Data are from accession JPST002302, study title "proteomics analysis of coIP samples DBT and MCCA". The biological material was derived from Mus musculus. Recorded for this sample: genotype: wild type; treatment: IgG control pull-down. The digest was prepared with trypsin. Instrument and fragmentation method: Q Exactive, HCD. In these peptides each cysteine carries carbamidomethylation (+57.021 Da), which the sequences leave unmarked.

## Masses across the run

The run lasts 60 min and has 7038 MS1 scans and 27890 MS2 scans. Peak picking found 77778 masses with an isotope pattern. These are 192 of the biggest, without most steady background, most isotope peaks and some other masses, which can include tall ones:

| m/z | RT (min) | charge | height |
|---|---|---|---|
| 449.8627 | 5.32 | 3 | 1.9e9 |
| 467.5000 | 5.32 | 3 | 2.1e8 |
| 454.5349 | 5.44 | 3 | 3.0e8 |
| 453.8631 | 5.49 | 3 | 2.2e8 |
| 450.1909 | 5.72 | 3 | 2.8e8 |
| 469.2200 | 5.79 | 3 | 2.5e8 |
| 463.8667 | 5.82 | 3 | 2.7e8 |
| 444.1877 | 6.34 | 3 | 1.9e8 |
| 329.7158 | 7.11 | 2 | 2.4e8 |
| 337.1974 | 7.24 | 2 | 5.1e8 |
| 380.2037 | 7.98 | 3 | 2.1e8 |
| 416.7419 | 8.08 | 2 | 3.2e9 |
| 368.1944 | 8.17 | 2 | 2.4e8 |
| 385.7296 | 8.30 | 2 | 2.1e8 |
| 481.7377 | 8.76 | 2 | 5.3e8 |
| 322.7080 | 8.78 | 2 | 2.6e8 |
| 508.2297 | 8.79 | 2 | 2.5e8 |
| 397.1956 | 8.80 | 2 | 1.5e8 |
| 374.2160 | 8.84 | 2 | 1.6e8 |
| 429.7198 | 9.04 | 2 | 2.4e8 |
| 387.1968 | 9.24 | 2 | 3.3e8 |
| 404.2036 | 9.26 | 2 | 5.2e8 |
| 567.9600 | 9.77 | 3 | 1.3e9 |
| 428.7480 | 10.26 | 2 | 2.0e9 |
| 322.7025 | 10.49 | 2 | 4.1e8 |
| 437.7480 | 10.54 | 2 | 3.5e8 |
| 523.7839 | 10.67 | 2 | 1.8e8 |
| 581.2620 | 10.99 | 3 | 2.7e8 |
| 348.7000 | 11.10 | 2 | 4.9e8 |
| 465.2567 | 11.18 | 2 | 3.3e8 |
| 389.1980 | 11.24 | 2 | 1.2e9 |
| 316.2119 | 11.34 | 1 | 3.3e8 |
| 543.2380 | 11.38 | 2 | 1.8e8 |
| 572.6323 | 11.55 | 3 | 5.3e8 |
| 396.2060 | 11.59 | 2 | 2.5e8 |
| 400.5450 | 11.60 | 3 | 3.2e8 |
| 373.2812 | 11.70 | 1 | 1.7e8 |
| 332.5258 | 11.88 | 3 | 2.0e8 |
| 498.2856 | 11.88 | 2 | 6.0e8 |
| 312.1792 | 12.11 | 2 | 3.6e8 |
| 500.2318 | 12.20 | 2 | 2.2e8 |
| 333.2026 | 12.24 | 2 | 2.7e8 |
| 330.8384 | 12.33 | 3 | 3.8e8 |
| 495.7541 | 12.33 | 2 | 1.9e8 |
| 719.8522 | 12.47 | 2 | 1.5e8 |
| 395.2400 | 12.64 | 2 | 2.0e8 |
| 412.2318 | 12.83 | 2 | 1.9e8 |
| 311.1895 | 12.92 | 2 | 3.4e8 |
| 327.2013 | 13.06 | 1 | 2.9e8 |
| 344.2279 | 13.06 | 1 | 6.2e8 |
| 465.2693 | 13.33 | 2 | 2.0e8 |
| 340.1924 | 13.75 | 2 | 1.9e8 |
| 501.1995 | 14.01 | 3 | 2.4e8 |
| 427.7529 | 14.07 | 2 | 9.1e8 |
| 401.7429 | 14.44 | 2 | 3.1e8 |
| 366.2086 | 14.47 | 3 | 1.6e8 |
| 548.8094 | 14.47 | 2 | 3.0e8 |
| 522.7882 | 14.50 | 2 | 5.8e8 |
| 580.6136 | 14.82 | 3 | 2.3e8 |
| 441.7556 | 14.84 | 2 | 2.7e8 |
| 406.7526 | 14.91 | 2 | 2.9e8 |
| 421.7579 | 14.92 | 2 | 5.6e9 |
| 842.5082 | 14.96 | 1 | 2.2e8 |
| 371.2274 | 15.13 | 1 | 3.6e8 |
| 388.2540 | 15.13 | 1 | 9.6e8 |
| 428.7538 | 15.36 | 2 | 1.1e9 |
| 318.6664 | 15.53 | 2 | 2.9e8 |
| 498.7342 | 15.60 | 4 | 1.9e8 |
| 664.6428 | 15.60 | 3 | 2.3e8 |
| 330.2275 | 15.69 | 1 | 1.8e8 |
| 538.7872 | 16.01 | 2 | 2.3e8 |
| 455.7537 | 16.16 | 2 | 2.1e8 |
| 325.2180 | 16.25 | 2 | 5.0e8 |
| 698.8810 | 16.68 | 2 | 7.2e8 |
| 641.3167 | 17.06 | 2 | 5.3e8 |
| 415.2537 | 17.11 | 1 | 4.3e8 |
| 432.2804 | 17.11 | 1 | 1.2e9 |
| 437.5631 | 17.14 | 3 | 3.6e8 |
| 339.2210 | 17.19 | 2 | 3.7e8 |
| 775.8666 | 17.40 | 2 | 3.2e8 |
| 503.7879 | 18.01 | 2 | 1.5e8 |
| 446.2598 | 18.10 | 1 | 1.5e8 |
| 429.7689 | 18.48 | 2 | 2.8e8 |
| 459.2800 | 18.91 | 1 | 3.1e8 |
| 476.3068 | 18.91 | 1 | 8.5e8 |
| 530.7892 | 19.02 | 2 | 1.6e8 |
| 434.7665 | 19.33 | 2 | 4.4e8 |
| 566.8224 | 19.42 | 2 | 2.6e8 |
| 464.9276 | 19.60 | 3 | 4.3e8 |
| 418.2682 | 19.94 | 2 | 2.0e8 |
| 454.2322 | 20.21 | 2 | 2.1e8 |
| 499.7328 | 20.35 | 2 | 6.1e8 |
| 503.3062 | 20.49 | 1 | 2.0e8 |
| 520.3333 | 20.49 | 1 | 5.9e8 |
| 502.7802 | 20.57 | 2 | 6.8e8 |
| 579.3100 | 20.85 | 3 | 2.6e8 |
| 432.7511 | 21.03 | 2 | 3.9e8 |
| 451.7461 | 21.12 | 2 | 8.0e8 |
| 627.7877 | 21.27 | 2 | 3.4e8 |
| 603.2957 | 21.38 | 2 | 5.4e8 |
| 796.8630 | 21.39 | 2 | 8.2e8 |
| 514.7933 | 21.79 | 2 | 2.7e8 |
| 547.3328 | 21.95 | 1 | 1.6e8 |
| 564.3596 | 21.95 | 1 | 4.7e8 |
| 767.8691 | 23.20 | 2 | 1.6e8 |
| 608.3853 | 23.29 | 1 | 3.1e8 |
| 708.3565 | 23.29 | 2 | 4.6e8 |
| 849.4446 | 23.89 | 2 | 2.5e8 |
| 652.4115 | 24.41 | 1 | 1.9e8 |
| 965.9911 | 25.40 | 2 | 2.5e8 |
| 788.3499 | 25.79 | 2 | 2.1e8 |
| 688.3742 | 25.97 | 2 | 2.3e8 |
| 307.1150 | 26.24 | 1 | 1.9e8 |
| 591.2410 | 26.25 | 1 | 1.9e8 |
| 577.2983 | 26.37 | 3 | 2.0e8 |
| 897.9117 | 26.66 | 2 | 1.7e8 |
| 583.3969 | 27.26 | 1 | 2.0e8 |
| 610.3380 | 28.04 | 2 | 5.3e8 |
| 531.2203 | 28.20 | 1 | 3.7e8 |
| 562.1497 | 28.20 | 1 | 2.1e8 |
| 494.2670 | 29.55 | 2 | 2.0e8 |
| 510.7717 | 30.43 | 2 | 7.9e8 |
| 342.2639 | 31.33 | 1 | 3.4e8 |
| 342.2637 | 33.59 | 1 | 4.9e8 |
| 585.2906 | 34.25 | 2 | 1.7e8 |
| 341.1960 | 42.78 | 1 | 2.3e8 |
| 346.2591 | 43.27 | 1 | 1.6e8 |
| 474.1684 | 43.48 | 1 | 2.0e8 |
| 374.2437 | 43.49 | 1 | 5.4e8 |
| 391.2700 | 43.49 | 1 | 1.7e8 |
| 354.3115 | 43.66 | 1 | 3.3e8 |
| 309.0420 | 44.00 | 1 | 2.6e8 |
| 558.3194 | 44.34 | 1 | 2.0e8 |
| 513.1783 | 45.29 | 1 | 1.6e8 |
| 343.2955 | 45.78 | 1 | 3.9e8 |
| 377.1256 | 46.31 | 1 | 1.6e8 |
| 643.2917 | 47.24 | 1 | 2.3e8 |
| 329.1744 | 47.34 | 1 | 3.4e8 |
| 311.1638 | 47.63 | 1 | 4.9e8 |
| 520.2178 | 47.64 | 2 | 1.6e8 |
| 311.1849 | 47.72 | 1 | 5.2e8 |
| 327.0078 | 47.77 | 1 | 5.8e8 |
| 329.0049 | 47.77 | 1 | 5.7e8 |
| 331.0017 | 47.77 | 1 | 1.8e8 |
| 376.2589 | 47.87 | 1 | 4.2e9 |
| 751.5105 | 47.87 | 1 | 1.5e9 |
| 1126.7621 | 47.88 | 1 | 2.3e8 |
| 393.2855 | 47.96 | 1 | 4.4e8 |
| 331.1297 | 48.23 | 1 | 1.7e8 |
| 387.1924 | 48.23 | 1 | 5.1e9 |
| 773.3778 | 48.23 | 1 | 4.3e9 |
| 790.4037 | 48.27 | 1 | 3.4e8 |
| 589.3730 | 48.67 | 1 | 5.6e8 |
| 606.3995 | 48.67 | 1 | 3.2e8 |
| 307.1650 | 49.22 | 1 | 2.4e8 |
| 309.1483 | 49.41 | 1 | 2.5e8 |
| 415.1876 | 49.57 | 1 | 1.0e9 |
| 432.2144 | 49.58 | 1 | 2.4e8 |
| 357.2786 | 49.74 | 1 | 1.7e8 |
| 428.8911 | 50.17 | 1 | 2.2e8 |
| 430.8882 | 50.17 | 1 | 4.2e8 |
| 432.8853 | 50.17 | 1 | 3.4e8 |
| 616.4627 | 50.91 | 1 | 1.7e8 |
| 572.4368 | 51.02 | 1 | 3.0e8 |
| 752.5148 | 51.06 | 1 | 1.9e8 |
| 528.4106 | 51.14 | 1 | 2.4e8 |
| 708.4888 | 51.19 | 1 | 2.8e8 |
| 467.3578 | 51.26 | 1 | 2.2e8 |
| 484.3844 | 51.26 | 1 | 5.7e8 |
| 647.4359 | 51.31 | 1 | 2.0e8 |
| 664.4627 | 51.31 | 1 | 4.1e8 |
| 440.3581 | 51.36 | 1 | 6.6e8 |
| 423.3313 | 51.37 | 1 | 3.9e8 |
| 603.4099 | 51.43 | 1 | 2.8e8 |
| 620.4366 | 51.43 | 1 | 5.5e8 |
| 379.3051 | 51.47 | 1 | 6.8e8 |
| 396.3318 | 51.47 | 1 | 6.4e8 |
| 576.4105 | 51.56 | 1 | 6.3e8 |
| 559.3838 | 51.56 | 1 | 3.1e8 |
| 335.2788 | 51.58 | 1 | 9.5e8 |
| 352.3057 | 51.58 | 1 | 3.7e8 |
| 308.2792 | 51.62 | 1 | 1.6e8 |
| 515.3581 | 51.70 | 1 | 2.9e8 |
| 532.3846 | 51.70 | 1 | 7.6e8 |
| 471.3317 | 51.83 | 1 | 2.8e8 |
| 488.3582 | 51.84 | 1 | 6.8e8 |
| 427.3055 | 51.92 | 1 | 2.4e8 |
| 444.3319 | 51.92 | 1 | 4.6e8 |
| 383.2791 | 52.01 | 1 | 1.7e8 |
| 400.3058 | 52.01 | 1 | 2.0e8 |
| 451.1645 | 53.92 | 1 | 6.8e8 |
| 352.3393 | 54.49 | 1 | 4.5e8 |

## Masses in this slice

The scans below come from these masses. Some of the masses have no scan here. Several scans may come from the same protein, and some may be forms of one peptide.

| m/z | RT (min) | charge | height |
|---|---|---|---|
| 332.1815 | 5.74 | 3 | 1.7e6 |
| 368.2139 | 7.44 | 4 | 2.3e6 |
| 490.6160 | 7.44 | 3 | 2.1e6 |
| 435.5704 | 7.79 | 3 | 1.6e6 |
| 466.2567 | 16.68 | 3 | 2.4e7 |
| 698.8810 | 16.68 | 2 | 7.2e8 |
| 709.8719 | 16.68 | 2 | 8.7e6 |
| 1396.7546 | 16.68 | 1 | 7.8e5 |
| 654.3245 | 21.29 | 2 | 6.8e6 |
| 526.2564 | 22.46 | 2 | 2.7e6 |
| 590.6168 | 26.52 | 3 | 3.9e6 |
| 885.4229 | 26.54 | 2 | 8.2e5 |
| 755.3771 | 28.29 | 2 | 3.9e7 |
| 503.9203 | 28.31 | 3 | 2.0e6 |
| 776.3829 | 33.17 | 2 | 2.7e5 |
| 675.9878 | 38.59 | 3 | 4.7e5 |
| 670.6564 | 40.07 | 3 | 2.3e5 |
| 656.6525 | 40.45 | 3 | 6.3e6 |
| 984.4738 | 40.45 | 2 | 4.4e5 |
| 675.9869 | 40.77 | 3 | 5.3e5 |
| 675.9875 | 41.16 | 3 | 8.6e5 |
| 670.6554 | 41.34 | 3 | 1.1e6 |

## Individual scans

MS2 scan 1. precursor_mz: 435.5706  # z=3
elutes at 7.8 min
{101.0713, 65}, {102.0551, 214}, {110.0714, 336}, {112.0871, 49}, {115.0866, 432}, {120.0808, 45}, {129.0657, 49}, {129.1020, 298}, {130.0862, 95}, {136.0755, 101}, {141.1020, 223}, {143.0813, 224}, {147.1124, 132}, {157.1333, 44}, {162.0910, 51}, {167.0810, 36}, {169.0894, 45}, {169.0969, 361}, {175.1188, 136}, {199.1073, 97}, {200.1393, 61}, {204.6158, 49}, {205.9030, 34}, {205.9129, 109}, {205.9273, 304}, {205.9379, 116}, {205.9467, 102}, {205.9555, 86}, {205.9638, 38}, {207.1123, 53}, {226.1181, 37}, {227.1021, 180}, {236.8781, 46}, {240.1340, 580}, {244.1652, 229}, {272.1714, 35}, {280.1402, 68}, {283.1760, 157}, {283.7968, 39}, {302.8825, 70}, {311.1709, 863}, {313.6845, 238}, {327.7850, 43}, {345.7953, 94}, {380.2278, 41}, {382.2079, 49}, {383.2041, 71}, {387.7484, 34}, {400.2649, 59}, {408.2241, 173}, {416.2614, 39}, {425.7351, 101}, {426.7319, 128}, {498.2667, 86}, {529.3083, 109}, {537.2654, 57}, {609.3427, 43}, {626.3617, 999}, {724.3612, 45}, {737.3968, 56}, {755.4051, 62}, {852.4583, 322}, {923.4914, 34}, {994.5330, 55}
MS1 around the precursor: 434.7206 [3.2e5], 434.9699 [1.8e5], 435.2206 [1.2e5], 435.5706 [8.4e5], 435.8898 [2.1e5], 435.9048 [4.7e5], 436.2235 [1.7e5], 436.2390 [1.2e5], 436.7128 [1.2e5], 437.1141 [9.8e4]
Putative IDs:
#1 AAPAAAPEPERPK 99%
From: Myosin light chain 3 (Myl3, P09542)
Marked peaks: 147.1124 y1 | 244.1652 y2 | 400.2649 y3 | 529.3083 y4 | 626.3617 y5 | 313.6845 y5++ | 755.4051 y6 | 852.4583 y7 | 426.7319 y7++ | 923.4914 y8 | 994.5330 y9 | 143.0813 b2 | 240.1340 b3 | 311.1709 b4 | 382.2079 b5 | 129.1020 y1-H2O | 130.0862 y1-NH3 | 737.3968 y6-H2O | 115.0866 a2 | 283.1760 a4 | 141.1020 int(AP-CO) | 169.0969 int(AP) | 199.1073 int(PE-CO) | 227.1021 int(PE) | 383.2041 int(PER) | 408.2241 int(PAAAP) | 537.2654 int(PAAAPE) | 102.0551 Imm-E | 112.0871 Imm-R-NH3

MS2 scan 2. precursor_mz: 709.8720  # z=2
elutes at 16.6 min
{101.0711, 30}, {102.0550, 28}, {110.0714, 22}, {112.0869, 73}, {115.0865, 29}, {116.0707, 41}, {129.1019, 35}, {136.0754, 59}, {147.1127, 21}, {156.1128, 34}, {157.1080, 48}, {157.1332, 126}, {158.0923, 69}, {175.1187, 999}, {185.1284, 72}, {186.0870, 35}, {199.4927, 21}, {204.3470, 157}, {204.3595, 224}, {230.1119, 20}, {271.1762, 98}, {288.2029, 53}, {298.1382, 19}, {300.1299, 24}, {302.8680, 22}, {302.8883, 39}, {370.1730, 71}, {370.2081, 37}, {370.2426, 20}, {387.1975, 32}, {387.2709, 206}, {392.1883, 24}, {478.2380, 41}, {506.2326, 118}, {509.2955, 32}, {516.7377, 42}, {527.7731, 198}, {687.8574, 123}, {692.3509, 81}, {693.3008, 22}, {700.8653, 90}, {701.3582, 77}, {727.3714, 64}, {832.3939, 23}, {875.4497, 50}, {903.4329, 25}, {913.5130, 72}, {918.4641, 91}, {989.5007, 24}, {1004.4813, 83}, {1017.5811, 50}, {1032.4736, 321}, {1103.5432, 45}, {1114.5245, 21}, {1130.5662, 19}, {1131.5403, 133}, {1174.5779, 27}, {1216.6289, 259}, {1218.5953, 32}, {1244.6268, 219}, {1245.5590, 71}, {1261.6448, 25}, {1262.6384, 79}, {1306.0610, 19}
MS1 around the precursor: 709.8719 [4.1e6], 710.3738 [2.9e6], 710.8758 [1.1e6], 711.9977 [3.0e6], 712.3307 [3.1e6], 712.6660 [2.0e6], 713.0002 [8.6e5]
Putative IDs: none found

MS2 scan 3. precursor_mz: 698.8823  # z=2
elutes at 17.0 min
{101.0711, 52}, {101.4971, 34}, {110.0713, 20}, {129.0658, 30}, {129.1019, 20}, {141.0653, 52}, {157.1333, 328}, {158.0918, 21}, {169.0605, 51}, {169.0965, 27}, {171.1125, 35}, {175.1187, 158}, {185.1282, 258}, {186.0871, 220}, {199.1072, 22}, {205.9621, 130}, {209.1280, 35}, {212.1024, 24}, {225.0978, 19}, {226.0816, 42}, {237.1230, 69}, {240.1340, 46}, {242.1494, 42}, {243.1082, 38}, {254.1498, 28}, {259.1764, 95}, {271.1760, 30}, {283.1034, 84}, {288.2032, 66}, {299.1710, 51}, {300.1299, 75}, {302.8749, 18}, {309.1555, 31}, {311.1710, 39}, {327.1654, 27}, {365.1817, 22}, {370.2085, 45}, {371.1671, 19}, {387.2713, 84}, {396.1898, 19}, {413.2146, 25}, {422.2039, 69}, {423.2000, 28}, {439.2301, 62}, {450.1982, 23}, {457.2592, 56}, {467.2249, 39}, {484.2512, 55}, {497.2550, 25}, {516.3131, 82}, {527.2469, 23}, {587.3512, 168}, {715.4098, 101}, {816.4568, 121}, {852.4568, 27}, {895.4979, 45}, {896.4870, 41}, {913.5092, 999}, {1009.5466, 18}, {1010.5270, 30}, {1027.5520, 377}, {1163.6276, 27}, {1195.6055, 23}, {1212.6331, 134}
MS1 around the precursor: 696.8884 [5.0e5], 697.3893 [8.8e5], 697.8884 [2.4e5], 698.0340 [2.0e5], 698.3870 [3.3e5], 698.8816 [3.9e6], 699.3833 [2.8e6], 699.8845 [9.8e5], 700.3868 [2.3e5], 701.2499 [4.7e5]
Putative IDs:
#1 ALGQNPTQAEVLR 99%
From: Myosin light chain 3 (Myl3, P09542)
Marked peaks: 175.1187 y1 | 288.2032 y2 | 387.2713 y3 | 516.3131 y4 | 587.3512 y5 | 715.4098 y6 | 816.4568 y7 | 913.5092 y8 | 457.2592 y8++ | 1027.5520 y9 | 1212.6331 y11 | 185.1282 b2 | 242.1494 b3 | 370.2085 b4 | 484.2512 b5 | 158.0918 y1-NH3 | 271.1760 y2-NH3 | 895.4979 y8-H2O | 896.4870 y8-NH3 | 1009.5466 y9-H2O | 1010.5270 y9-NH3 | 1195.6055 y11-NH3 | 467.2249 b5-NH3 | 157.1333 a2 | 171.1125 int(LG) | 186.0871 int(GQ) | 199.1072 int(PT) | 212.1024 int(NP) | 243.1082 int(QN) | 299.1710 int(LGQ) | 300.1299 int(GQN) | 309.1555 int(PTQ-H2O) | 327.1654 int(PTQ) | 413.2146 int(LGQN) | 527.2469 int(PTQAE) | 101.0711 Imm-Q

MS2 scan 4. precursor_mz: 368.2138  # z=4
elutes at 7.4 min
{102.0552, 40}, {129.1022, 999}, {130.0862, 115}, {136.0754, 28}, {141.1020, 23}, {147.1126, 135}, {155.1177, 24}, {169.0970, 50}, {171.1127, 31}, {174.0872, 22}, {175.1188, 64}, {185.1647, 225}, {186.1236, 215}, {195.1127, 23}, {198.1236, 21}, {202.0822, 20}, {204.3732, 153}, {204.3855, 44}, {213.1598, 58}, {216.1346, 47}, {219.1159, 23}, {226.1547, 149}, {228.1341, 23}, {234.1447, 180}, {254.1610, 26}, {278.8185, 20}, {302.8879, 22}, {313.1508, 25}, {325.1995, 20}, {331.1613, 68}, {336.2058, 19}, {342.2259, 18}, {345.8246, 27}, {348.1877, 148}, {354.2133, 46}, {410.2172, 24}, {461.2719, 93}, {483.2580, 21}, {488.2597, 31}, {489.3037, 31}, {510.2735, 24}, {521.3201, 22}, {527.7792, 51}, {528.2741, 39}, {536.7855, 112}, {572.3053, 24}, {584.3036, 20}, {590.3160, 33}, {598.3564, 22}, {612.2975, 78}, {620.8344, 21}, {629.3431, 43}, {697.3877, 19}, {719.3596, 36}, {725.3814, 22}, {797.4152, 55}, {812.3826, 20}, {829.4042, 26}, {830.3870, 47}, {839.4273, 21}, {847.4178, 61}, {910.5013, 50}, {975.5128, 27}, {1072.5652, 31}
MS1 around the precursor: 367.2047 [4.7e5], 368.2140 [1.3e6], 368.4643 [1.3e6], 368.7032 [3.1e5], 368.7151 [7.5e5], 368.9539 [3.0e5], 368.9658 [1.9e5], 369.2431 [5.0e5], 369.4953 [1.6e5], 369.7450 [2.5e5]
Putative IDs:
#1 VLGKPKQEELNSK 99%
From: Myosin light chain 3 (Myl3, P09542)
Marked peaks: 147.1126 y1 | 234.1447 y2 | 348.1877 y3 | 461.2719 y4 | 590.3160 y5 | 719.3596 y6 | 847.4178 y7 | 975.5128 y8 | 488.2597 y8++ | 1072.5652 y9 | 536.7855 y9++ | 629.3431 y11++ | 213.1598 b2 | 129.1022 y1-H2O | 130.0862 y1-NH3 | 216.1346 y2-H2O | 331.1613 y3-NH3 | 572.3053 y5-H2O | 829.4042 y7-H2O | 830.3870 y7-NH3 | 527.7792 y9-H2O++ | 528.2741 y9-NH3++ | 620.8344 y11-NH3++ | 185.1647 a2 | 354.2133 int(PKQ) | 483.2580 int(PKQE) | 612.2975 int(PKQEE) | 725.3814 int(PKQEEL) | 102.0552 Imm-E

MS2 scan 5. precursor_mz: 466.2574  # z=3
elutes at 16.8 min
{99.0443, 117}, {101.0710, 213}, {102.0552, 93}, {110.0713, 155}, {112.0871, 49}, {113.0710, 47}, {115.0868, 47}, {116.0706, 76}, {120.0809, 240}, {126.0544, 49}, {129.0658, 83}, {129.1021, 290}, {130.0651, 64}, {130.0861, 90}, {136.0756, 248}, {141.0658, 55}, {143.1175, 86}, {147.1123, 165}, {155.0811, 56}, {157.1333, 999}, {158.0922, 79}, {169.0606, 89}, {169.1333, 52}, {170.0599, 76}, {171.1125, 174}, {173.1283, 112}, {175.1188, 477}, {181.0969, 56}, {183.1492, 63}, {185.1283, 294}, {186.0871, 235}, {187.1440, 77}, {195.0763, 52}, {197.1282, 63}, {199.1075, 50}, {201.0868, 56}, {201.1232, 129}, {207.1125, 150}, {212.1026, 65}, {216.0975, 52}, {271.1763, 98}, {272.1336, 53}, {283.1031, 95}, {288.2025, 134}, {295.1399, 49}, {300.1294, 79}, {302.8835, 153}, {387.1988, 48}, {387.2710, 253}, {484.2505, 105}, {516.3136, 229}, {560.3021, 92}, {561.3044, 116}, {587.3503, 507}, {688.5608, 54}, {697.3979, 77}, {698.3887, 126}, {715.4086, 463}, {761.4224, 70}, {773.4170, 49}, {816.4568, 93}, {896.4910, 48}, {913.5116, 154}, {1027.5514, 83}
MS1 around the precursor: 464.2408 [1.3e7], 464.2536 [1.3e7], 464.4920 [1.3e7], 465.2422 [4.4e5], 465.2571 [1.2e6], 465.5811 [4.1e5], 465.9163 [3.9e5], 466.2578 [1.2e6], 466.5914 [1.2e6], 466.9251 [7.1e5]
Same neutral mass as scan 3, at another charge and at about the same time. The peaks in common include scan 3's y2, y3, y4, y5, y6, y7, y8 and y9.
Putative IDs:
#1 ALGQNPTQAEVLR 99%
From: Myosin light chain 3 (Myl3, P09542)
Marked peaks: 175.1188 y1 | 288.2025 y2 | 387.2710 y3 | 516.3136 y4 | 587.3503 y5 | 715.4086 y6 | 816.4568 y7 | 913.5116 y8 | 1027.5514 y9 | 185.1283 b2 | 484.2505 b5 | 158.0922 y1-NH3 | 271.1763 y2-NH3 | 697.3979 y6-H2O | 698.3887 y6-NH3 | 896.4910 y8-NH3 | 157.1333 a2 | 143.1175 int(LG-CO) | 171.1125 int(LG) | 181.0969 int(PT-H2O) | 186.0871 int(GQ) | 199.1075 int(PT) | 201.0868 int(AE) | 212.1026 int(NP) | 300.1294 int(GQN) | 101.0710 Imm-Q | 102.0552 Imm-E | 112.0871 Imm-R-NH3

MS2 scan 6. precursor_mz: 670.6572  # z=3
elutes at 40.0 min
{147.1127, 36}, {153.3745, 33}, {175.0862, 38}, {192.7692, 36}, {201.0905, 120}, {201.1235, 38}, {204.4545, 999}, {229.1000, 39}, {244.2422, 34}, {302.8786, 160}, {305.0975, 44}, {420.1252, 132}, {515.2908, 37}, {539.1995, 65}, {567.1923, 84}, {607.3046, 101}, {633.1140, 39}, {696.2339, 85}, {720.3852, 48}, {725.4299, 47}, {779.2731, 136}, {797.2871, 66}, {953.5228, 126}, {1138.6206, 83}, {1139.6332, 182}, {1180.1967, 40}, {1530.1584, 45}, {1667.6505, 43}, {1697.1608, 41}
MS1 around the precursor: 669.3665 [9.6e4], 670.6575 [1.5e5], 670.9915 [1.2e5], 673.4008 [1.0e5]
Putative IDs:
#1 [+26.0157]-M[+15.9949]MDFETFLPMLQHISK 50%
#2 [+26.0157]-MM[+15.9949]DFETFLPMLQHISK 35%
The peaks do not settle the modification site.
From: Myosin light chain 3 (Myl3, P09542)
Marked peaks (best match): 147.1127 y1 | 725.4299 y6 | 953.5228 y8 | 305.0975 b2 | 420.1252 b3 | 567.1923 b4 | 696.2339 b5 | 797.2871 b6 | 779.2731 b6-H2O | 539.1995 a4 | 607.3046 int(PMLQH) | 720.3852 int(PMLQHI)

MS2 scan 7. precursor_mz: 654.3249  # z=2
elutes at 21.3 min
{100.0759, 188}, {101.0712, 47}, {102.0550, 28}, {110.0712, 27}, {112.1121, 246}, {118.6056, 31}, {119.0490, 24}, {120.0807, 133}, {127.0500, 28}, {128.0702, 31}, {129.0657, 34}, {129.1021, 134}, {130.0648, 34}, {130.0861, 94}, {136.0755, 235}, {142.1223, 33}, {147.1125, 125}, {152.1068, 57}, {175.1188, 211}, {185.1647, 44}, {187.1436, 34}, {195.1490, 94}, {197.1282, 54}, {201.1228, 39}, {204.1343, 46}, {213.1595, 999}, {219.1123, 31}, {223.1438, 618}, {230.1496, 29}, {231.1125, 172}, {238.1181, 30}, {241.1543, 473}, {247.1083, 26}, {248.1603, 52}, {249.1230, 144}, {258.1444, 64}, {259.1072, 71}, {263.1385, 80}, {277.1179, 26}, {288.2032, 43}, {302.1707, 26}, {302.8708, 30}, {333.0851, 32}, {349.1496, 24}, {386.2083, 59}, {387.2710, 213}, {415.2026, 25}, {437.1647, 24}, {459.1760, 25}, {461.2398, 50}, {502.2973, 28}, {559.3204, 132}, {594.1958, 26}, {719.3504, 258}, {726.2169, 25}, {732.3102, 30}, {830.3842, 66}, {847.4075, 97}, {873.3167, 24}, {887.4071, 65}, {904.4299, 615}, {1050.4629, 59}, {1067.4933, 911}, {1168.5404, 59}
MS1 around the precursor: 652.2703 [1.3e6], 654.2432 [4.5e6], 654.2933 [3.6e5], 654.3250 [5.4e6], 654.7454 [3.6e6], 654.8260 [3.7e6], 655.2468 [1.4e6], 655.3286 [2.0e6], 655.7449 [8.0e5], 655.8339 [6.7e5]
Putative IDs:
#1 [+26.0157]-ITYGQCGDVLR 85%
From: Myosin light chain 3 (Myl3, P09542) (or a close relative)
Marked peaks: 175.1188 y1 | 288.2032 y2 | 387.2710 y3 | 502.2973 y4 | 559.3204 y5 | 719.3504 y6 | 847.4075 y7 | 904.4299 y8 | 1067.4933 y9 | 1168.5404 y10 | 241.1543 b2 | 461.2398 b4 | 830.3842 y7-NH3 | 415.2026 y7-H2O++ | 887.4071 y8-NH3 | 1050.4629 y9-NH3 | 223.1438 b2-H2O | 386.2083 b3-H2O | 112.1121 a1 | 213.1595 a2 | 333.0851 int(CGD) | 349.1496 int(YGQ) | 101.0712 Imm-Q | 136.0755 Imm-Y

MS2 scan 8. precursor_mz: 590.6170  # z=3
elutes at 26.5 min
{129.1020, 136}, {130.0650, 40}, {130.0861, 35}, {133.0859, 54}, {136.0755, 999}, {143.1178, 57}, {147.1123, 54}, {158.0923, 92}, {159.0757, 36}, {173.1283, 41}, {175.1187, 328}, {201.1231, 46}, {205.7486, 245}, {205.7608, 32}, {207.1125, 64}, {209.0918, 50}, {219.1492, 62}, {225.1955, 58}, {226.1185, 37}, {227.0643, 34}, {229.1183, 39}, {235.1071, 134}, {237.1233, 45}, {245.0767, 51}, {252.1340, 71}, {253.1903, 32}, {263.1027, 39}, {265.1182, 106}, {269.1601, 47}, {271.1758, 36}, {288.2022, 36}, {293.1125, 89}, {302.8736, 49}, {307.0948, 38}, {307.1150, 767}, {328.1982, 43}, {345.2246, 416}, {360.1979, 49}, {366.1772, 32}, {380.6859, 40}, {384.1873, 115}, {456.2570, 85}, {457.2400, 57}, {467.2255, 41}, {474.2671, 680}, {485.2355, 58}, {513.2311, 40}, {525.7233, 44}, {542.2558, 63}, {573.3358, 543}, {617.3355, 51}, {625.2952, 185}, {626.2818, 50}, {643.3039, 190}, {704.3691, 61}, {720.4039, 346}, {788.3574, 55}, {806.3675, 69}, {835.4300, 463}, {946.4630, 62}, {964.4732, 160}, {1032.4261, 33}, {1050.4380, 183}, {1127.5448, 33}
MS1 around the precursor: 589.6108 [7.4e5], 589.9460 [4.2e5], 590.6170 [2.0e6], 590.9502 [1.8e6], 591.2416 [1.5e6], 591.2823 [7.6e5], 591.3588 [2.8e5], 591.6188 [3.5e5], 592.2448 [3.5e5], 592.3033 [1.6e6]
Putative IDs:
#1 [+26.0157]-NKDTGTYEDFVEGLR 90%
From: Myosin light chain 3 (Myl3, P09542)
Marked peaks: 175.1187 y1 | 288.2022 y2 | 345.2246 y3 | 474.2671 y4 | 573.3358 y5 | 720.4039 y6 | 835.4300 y7 | 964.4732 y8 | 1127.5448 y9 | 269.1601 b2 | 384.1873 b3 | 485.2355 b4 | 542.2558 b5 | 643.3039 b6 | 806.3675 b7 | 1050.4380 b9 | 525.7233 b9++ | 158.0923 y1-NH3 | 271.1758 y2-NH3 | 328.1982 y3-NH3 | 456.2570 y4-H2O | 457.2400 y4-NH3 | 946.4630 y8-H2O | 252.1340 b2-NH3 | 366.1772 b3-H2O | 467.2255 b4-H2O | 625.2952 b6-H2O | 626.2818 b6-NH3 | 788.3574 b7-H2O | 1032.4261 b9-H2O | 159.0757 int(TG) | 201.1231 int(VE-CO) | 227.0643 int(ED-H2O) | 229.1183 int(VE) | 235.1071 int(DF-CO) | 237.1233 int(TY-CO) | 245.0767 int(ED) | 263.1027 int(DF) | 265.1182 int(TY) | 293.1125 int(YE) | 136.0755 Imm-Y

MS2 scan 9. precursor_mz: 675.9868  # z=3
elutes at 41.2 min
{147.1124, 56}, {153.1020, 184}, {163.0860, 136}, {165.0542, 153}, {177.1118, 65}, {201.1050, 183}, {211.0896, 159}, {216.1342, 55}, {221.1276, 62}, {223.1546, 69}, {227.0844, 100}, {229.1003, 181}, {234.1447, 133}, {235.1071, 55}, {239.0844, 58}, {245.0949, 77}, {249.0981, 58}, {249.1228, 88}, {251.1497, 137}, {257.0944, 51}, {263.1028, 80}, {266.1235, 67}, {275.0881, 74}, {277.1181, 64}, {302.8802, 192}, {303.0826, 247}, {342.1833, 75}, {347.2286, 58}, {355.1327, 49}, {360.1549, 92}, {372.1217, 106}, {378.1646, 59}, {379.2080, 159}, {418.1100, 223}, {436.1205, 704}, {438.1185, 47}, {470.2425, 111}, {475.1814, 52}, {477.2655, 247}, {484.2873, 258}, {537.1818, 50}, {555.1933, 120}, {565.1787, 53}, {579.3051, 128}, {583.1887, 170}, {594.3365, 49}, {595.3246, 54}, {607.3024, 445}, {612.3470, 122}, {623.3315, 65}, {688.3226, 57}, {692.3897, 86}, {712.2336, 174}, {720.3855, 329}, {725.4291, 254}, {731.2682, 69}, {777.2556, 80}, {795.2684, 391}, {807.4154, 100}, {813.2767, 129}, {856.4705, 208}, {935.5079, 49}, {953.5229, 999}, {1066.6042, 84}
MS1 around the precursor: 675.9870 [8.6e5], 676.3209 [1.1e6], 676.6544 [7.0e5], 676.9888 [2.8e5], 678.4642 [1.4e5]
Putative IDs:
#1 [+42.0106]-M[+15.9949]MDFETFLPMLQHISK 75%
#2 [+42.0106]-MM[+15.9949]DFETFLPMLQHISK 10%
The peaks do not settle the modification site.
From: Myosin light chain 3 (Myl3, P09542)
Marked peaks (best match): 147.1124 y1 | 234.1447 y2 | 347.2286 y3 | 484.2873 y4 | 612.3470 y5 | 725.4291 y6 | 856.4705 y7 | 953.5229 y8 | 477.2655 y8++ | 1066.6042 y9 | 436.1205 b3 | 583.1887 b4 | 712.2336 b5 | 813.2767 b6 | 216.1342 y2-H2O | 594.3365 y5-H2O | 595.3246 y5-NH3 | 935.5079 y8-H2O | 257.0944 b2-CH4SO | 303.0826 b2-H2O | 372.1217 b3-CH4SO | 418.1100 b3-H2O | 565.1787 b4-H2O | 795.2684 b6-H2O | 555.1933 a4 | 201.1050 int(PM-CO) | 221.1276 int(TF-CO) | 223.1546 int(HI-CO) | 229.1003 int(PM) | 235.1071 int(DF-CO) | 249.1228 int(TF) | 251.1497 int(HI) | 263.1028 int(DF) | 266.1235 int(QH) | 277.1181 int(FE) | 342.1833 int(LPM) | 360.1549 int(FET-H2O) | 378.1646 int(FET) | 379.2080 int(LQH) | 470.2425 int(PMLQ) | 607.3024 int(PMLQH) | 720.3855 int(PMLQHI)

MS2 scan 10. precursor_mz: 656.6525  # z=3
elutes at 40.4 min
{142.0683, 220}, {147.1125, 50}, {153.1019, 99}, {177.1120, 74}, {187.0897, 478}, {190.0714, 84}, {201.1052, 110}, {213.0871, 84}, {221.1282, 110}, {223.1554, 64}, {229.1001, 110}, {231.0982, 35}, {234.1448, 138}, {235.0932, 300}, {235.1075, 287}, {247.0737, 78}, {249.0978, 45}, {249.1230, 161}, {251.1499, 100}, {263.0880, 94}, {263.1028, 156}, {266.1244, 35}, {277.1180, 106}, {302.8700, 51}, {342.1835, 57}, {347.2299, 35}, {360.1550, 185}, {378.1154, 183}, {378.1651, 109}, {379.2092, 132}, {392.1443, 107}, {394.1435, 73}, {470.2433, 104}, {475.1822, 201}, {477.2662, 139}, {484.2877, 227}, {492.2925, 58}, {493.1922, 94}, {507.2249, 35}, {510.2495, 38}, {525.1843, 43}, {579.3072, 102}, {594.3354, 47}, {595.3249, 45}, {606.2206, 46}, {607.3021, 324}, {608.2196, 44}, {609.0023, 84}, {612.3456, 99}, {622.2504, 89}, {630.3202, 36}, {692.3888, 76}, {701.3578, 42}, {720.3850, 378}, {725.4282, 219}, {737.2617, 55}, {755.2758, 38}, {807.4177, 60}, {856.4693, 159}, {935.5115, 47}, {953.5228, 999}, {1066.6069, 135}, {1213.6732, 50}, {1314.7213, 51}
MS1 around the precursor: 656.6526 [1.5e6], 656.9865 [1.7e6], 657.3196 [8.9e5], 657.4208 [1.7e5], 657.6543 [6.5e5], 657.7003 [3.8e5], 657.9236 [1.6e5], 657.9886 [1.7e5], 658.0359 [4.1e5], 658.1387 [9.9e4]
Putative IDs:
#1 MMDFETFLPMLQHISK 99%
From: Myosin light chain 3 (Myl3, P09542)
Marked peaks: 147.1125 y1 | 234.1448 y2 | 347.2299 y3 | 484.2877 y4 | 612.3456 y5 | 725.4282 y6 | 856.4693 y7 | 953.5228 y8 | 477.2662 y8++ | 1066.6069 y9 | 1213.6732 y10 | 1314.7213 y11 | 263.0880 b2 | 378.1154 b3 | 525.1843 b4 | 755.2758 b6 | 594.3354 y5-H2O | 595.3249 y5-NH3 | 935.5115 y8-H2O | 737.2617 b6-H2O | 235.0932 a2 | 342.1835 int(LPM) | 360.1550 int(FET-H2O) | 378.1651 int(FET) | 379.2092 int(LQH) | 392.1443 int(DFE) | 394.1435 int(MDF) | 470.2433 int(PMLQ) | 492.2925 int(LQHI) | 493.1922 int(DFET) | 510.2495 int(MLQH) | 607.3021 int(PMLQH) | 720.3850 int(PMLQHI)

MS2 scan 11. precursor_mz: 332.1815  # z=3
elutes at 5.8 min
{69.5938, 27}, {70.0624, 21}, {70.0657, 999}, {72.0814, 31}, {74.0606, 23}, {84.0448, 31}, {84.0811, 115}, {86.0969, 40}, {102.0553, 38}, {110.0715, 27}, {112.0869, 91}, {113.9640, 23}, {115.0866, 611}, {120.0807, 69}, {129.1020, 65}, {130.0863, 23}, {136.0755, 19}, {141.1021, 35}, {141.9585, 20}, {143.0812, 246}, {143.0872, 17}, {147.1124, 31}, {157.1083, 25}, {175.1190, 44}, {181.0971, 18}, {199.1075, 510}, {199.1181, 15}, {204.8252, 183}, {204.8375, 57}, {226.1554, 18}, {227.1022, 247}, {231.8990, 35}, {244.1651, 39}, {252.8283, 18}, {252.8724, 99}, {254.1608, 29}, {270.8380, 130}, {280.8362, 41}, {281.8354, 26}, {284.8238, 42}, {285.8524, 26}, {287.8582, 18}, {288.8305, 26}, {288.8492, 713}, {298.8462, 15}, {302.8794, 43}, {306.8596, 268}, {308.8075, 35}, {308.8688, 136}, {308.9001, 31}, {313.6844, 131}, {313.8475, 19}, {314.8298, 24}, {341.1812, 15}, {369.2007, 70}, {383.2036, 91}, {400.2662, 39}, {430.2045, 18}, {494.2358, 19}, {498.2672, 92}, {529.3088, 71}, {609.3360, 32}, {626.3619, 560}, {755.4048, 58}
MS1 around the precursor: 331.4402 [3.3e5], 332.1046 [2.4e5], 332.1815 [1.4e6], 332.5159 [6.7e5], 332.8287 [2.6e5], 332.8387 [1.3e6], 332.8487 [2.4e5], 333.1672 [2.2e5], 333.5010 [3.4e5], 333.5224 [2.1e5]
Against scan 1, the neutral mass is about 310.17 Da lighter. Shared peaks include that scan's b2, y1, y2, y3, y4, y5, y5++ and y6.
Putative IDs:
#1 AAPEPERPK 99%
From: Myosin light chain 3 (Myl3, P09542)
Marked peaks: 147.1124 y1 | 74.0606 y1++ | 244.1651 y2 | 400.2662 y3 | 529.3088 y4 | 626.3619 y5 | 313.6844 y5++ | 755.4048 y6 | 284.8238 y7+++ | 143.0812 b2 | 129.1020 y1-H2O | 130.0863 y1-NH3 | 226.1554 y2-H2O | 609.3360 y5-NH3 | 369.2007 y6-H2O++ | 115.0866 a2 | 199.1075 int(PE-CO) | 227.1022 int(PE) | 254.1608 int(RP) | 383.2036 int(PER) | 70.0657 Imm-P | 84.0448 Imm-E-H2O | 84.0811 Imm-K-NH3 | 102.0553 Imm-E | 112.0869 Imm-R-NH3

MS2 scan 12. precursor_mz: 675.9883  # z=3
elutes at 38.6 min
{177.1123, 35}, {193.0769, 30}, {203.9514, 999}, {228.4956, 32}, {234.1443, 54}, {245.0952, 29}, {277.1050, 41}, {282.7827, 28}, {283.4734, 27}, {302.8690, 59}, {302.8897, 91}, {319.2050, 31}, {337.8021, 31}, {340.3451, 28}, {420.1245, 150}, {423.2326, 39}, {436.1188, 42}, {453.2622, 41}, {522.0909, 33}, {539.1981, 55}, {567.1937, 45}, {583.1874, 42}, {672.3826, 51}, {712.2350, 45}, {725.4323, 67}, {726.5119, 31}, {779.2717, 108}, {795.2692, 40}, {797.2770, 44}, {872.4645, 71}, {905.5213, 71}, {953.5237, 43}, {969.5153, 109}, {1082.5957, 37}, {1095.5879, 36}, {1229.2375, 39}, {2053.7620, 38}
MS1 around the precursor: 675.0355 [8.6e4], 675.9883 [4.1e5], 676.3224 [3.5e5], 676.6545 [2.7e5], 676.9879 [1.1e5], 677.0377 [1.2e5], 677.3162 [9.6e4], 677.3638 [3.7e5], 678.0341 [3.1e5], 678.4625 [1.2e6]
Putative IDs:
#1 [+42.0106]-MMDFETFLPM[+15.9949]LQHISK 85%
From: Myosin light chain 3 (Myl3, P09542)
Marked peaks: 234.1443 y2 | 725.4323 y6 | 872.4645 y7 | 969.5153 y8 | 1082.5957 y9 | 420.1245 b3 | 567.1937 b4 | 797.2770 b6 | 905.5213 y8-CH4SO | 779.2717 b6-H2O | 277.1050 a2 | 539.1981 a4

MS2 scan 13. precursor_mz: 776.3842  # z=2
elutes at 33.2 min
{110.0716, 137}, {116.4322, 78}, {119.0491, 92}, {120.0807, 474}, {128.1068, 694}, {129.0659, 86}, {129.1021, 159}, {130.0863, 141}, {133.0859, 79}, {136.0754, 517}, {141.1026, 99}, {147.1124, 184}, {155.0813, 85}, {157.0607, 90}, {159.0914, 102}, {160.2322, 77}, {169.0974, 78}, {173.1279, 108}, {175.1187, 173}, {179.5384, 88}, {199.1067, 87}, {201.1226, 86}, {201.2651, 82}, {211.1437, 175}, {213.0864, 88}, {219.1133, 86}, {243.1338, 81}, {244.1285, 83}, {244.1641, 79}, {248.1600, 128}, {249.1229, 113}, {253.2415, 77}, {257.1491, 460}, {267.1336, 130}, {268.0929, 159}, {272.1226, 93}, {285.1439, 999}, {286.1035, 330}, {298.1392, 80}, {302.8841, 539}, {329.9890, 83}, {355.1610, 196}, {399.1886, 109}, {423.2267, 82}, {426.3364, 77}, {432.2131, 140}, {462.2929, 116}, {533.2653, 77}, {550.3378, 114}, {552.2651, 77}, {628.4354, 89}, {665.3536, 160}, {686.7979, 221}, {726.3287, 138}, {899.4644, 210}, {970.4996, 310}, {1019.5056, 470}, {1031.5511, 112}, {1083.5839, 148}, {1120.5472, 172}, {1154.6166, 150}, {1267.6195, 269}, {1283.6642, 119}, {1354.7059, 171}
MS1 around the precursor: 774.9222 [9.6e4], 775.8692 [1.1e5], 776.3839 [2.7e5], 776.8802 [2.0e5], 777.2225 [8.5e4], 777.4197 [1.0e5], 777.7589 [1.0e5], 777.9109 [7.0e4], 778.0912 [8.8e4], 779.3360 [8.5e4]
Putative IDs:
#1 [+42.0106]-IEFTPEQIEEFK 80%
From: Myosin light chain 3 (Myl3, P09542), if the peptide is right
Marked peaks: 147.1124 y1 | 423.2267 y3 | 552.2651 y4 | 665.3536 y5 | 1019.5056 y8 | 1120.5472 y9 | 1267.6195 y10 | 285.1439 b2 | 432.2131 b3 | 533.2653 b4 | 129.1021 y1-H2O | 130.0863 y1-NH3 | 267.1336 b2-H2O | 128.1068 a1 | 257.1491 a2 | 199.1067 int(TP) | 243.1338 int(IE) | 249.1229 int(FT) | 355.1610 int(PEQ) | 726.3287 int(PEQIEE) | 120.0807 Imm-F

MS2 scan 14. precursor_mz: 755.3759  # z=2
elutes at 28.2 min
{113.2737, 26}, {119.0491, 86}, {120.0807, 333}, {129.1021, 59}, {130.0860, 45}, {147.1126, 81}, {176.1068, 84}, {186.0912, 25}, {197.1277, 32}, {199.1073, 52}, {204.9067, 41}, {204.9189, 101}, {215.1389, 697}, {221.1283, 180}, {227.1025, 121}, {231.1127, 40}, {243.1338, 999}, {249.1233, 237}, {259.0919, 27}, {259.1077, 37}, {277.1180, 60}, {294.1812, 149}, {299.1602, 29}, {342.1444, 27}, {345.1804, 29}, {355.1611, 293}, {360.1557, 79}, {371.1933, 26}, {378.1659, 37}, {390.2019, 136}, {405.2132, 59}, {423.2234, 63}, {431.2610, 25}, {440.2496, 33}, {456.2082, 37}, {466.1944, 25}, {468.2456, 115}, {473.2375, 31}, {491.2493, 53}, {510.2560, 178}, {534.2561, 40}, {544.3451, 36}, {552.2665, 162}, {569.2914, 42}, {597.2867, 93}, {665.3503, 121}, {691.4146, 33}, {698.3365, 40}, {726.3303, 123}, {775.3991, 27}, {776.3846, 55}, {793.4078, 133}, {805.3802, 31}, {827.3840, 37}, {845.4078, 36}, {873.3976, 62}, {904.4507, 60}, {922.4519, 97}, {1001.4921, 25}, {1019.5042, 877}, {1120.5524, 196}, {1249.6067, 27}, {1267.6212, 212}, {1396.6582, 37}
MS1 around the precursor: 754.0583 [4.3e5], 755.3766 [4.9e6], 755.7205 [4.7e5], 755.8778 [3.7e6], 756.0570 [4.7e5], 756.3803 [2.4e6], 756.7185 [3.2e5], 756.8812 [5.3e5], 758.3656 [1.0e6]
Putative IDs:
#1 IEFTPEQIEEFK 99%
From: Myosin light chain 3 (Myl3, P09542)
Marked peaks: 147.1126 y1 | 294.1812 y2 | 423.2234 y3 | 552.2665 y4 | 665.3503 y5 | 793.4078 y6 | 922.4519 y7 | 1019.5042 y8 | 510.2560 y8++ | 1120.5524 y9 | 1267.6212 y10 | 1396.6582 y11 | 243.1338 b2 | 390.2019 b3 | 491.2493 b4 | 845.4078 b7 | 129.1021 y1-H2O | 130.0860 y1-NH3 | 405.2132 y3-H2O | 534.2561 y4-H2O | 775.3991 y6-H2O | 776.3846 y6-NH3 | 1001.4921 y8-H2O | 1249.6067 y10-H2O | 473.2375 b4-H2O | 215.1389 a2 | 199.1073 int(TP) | 221.1283 int(FT-CO) | 227.1025 int(PE) | 231.1127 int(FT-H2O) | 249.1233 int(FT) | 259.0919 int(EE) | 259.1077 int(EF-H2O) | 277.1180 int(EF) | 355.1611 int(PEQ) | 360.1557 int(EFT-H2O) | 371.1933 int(EQI) | 378.1659 int(EFT) | 456.2082 int(TPEQ) | 468.2456 int(PEQI) | 597.2867 int(PEQIE) | 726.3303 int(PEQIEE) | 120.0807 Imm-F

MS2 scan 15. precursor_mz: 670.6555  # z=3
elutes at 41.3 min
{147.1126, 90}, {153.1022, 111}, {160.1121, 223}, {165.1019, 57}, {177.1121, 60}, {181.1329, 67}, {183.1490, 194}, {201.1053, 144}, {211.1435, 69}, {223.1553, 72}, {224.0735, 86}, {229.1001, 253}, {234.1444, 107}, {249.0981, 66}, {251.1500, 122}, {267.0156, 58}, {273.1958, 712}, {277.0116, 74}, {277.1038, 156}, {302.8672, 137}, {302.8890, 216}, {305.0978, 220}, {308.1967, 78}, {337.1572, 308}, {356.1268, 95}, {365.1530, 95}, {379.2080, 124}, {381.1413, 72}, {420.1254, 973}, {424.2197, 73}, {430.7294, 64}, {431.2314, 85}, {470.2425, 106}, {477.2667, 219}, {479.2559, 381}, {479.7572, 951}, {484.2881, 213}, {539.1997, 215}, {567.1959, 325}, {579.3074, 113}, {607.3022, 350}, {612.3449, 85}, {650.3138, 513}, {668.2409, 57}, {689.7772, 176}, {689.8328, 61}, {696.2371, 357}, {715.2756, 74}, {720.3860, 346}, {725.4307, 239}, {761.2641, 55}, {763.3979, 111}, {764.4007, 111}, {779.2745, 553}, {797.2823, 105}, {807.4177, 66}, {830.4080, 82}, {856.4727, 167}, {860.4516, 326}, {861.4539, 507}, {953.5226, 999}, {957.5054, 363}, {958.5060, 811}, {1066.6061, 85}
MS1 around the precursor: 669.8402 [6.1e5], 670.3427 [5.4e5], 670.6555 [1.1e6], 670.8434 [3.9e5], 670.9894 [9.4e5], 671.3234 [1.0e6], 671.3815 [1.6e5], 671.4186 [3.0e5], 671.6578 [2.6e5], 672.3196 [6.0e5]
Relative to scan 12, the neutral mass is about 16.00 Da lighter. Shared peaks include that scan's b3, b4, b6, y2 and y6. Moved by the same mass: that scan's y7 to 856.4727, y8 to 953.5226, y9 to 1066.6061.
Putative IDs:
#1 [+42.0106]-MMDFETFLPMLQHISK 90%
From: Myosin light chain 3 (Myl3, P09542)
Marked peaks: 147.1126 y1 | 234.1444 y2 | 484.2881 y4 | 612.3449 y5 | 725.4307 y6 | 856.4727 y7 | 953.5226 y8 | 477.2667 y8++ | 1066.6061 y9 | 305.0978 b2 | 420.1254 b3 | 567.1959 b4 | 696.2371 b5 | 797.2823 b6 | 779.2745 b6-H2O | 277.1038 a2 | 539.1997 a4 | 668.2409 a5 | 379.2080 int(LQH) | 470.2425 int(PMLQ) | 607.3022 int(PMLQH) | 720.3860 int(PMLQHI)

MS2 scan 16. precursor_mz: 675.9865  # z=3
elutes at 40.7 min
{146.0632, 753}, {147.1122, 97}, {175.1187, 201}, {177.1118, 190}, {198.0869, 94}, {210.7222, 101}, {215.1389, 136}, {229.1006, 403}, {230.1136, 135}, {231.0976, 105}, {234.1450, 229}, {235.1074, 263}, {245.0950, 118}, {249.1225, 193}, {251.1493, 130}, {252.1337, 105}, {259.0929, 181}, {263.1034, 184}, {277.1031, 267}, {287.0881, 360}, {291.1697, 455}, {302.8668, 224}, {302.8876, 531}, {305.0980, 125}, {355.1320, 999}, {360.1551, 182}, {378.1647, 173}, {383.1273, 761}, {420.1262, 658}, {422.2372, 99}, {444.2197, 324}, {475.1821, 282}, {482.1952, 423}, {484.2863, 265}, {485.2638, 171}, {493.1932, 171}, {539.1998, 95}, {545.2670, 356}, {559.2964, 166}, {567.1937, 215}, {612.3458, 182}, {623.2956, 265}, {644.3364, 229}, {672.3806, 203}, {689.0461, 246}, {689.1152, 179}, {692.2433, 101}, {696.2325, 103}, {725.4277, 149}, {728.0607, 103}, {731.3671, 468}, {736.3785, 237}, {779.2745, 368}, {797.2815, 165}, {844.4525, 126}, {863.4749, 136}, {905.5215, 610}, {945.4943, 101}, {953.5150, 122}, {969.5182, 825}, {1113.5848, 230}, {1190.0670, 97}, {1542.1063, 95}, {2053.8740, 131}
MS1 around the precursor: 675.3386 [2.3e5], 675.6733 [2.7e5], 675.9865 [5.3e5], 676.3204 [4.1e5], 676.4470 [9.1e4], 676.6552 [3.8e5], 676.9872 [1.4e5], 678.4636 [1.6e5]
The same precursor as scan 12, but 2 min later. Recurring here: that scan's b3, b4, b6, y2, y6 and y8.
Putative IDs:
#1 [+42.0106]-MMDFETFLPM[+15.9949]LQHISK 80%
#2 [+42.0106]-MMDFETFLP[+15.9949]MLQHISK 10%
The peaks do not settle the modification site.
From: Myosin light chain 3 (Myl3, P09542)
Marked peaks (best match): 147.1122 y1 | 234.1450 y2 | 484.2863 y4 | 612.3458 y5 | 725.4277 y6 | 969.5182 y8 | 485.2638 y8++ | 305.0980 b2 | 420.1262 b3 | 567.1937 b4 | 696.2325 b5 | 797.2815 b6 | 905.5215 y8-CH4SO | 287.0881 b2-H2O | 779.2745 b6-H2O | 146.0632 a1 | 277.1031 a2 | 539.1998 a4 | 360.1551 int(FET-H2O) | 378.1647 int(FET) | 493.1932 int(DFET) | 623.2956 int(PM[+15.9949]LQH) | 736.3785 int(PM[+15.9949]LQHI)

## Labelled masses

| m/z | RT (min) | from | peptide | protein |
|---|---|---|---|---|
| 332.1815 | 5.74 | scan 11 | AAPEPERPK | Myl3 |
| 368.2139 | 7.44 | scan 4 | VLGKPKQEELNSK | Myl3 |
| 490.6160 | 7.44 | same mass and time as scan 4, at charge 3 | VLGKPKQEELNSK | Myl3 |
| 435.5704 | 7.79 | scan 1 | AAPAAAPEPERPK | Myl3 |
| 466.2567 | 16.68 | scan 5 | ALGQNPTQAEVLR | Myl3 |
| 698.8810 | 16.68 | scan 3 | ALGQNPTQAEVLR | Myl3 |
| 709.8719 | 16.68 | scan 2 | not assigned | - |
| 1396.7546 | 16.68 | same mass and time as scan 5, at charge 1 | ALGQNPTQAEVLR | Myl3 |
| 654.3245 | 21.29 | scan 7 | [+26.0157]-ITYGQCGDVLR | Myl3 (or a close relative) |
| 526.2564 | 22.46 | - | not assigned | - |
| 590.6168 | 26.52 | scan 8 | [+26.0157]-NKDTGTYEDFVEGLR | Myl3 |
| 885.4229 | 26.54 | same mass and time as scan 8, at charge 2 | [+26.0157]-NKDTGTYEDFVEGLR | Myl3 |
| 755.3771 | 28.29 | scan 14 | IEFTPEQIEEFK | Myl3 |
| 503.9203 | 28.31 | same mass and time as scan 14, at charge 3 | IEFTPEQIEEFK | Myl3 |
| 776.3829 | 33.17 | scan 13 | [+42.0106]-IEFTPEQIEEFK (uncertain) | Myl3, if the peptide is right |
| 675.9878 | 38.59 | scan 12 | [+42.0106]-MMDFETFLPM[+15.9949]LQHISK | Myl3 |
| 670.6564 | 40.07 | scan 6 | [+26.0157]-M[+15.9949]MDFETFLPMLQHISK (site uncertain) | Myl3 |
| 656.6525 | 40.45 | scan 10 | MMDFETFLPMLQHISK | Myl3 |
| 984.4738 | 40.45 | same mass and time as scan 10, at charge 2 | MMDFETFLPMLQHISK | Myl3 |
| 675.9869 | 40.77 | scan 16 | [+42.0106]-MMDFETFLPM[+15.9949]LQHISK (site uncertain) | Myl3 |
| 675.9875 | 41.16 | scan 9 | [+42.0106]-M[+15.9949]MDFETFLPMLQHISK (site uncertain) | Myl3 |
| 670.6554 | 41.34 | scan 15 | [+42.0106]-MMDFETFLPMLQHISK | Myl3 |

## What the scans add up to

- Scans 1, 3, 4, 5, 6, 7, 8, 9, 10, 11, 12, 14, 15 and 16: 8 peptides of Myosin light chain 3 (Myl3, P09542). These scans cover residues 30-42, 53-64 and 80-147 of its 204 residues. 1 of the peptides could also come from a close relative. Scan 13 may belong here too.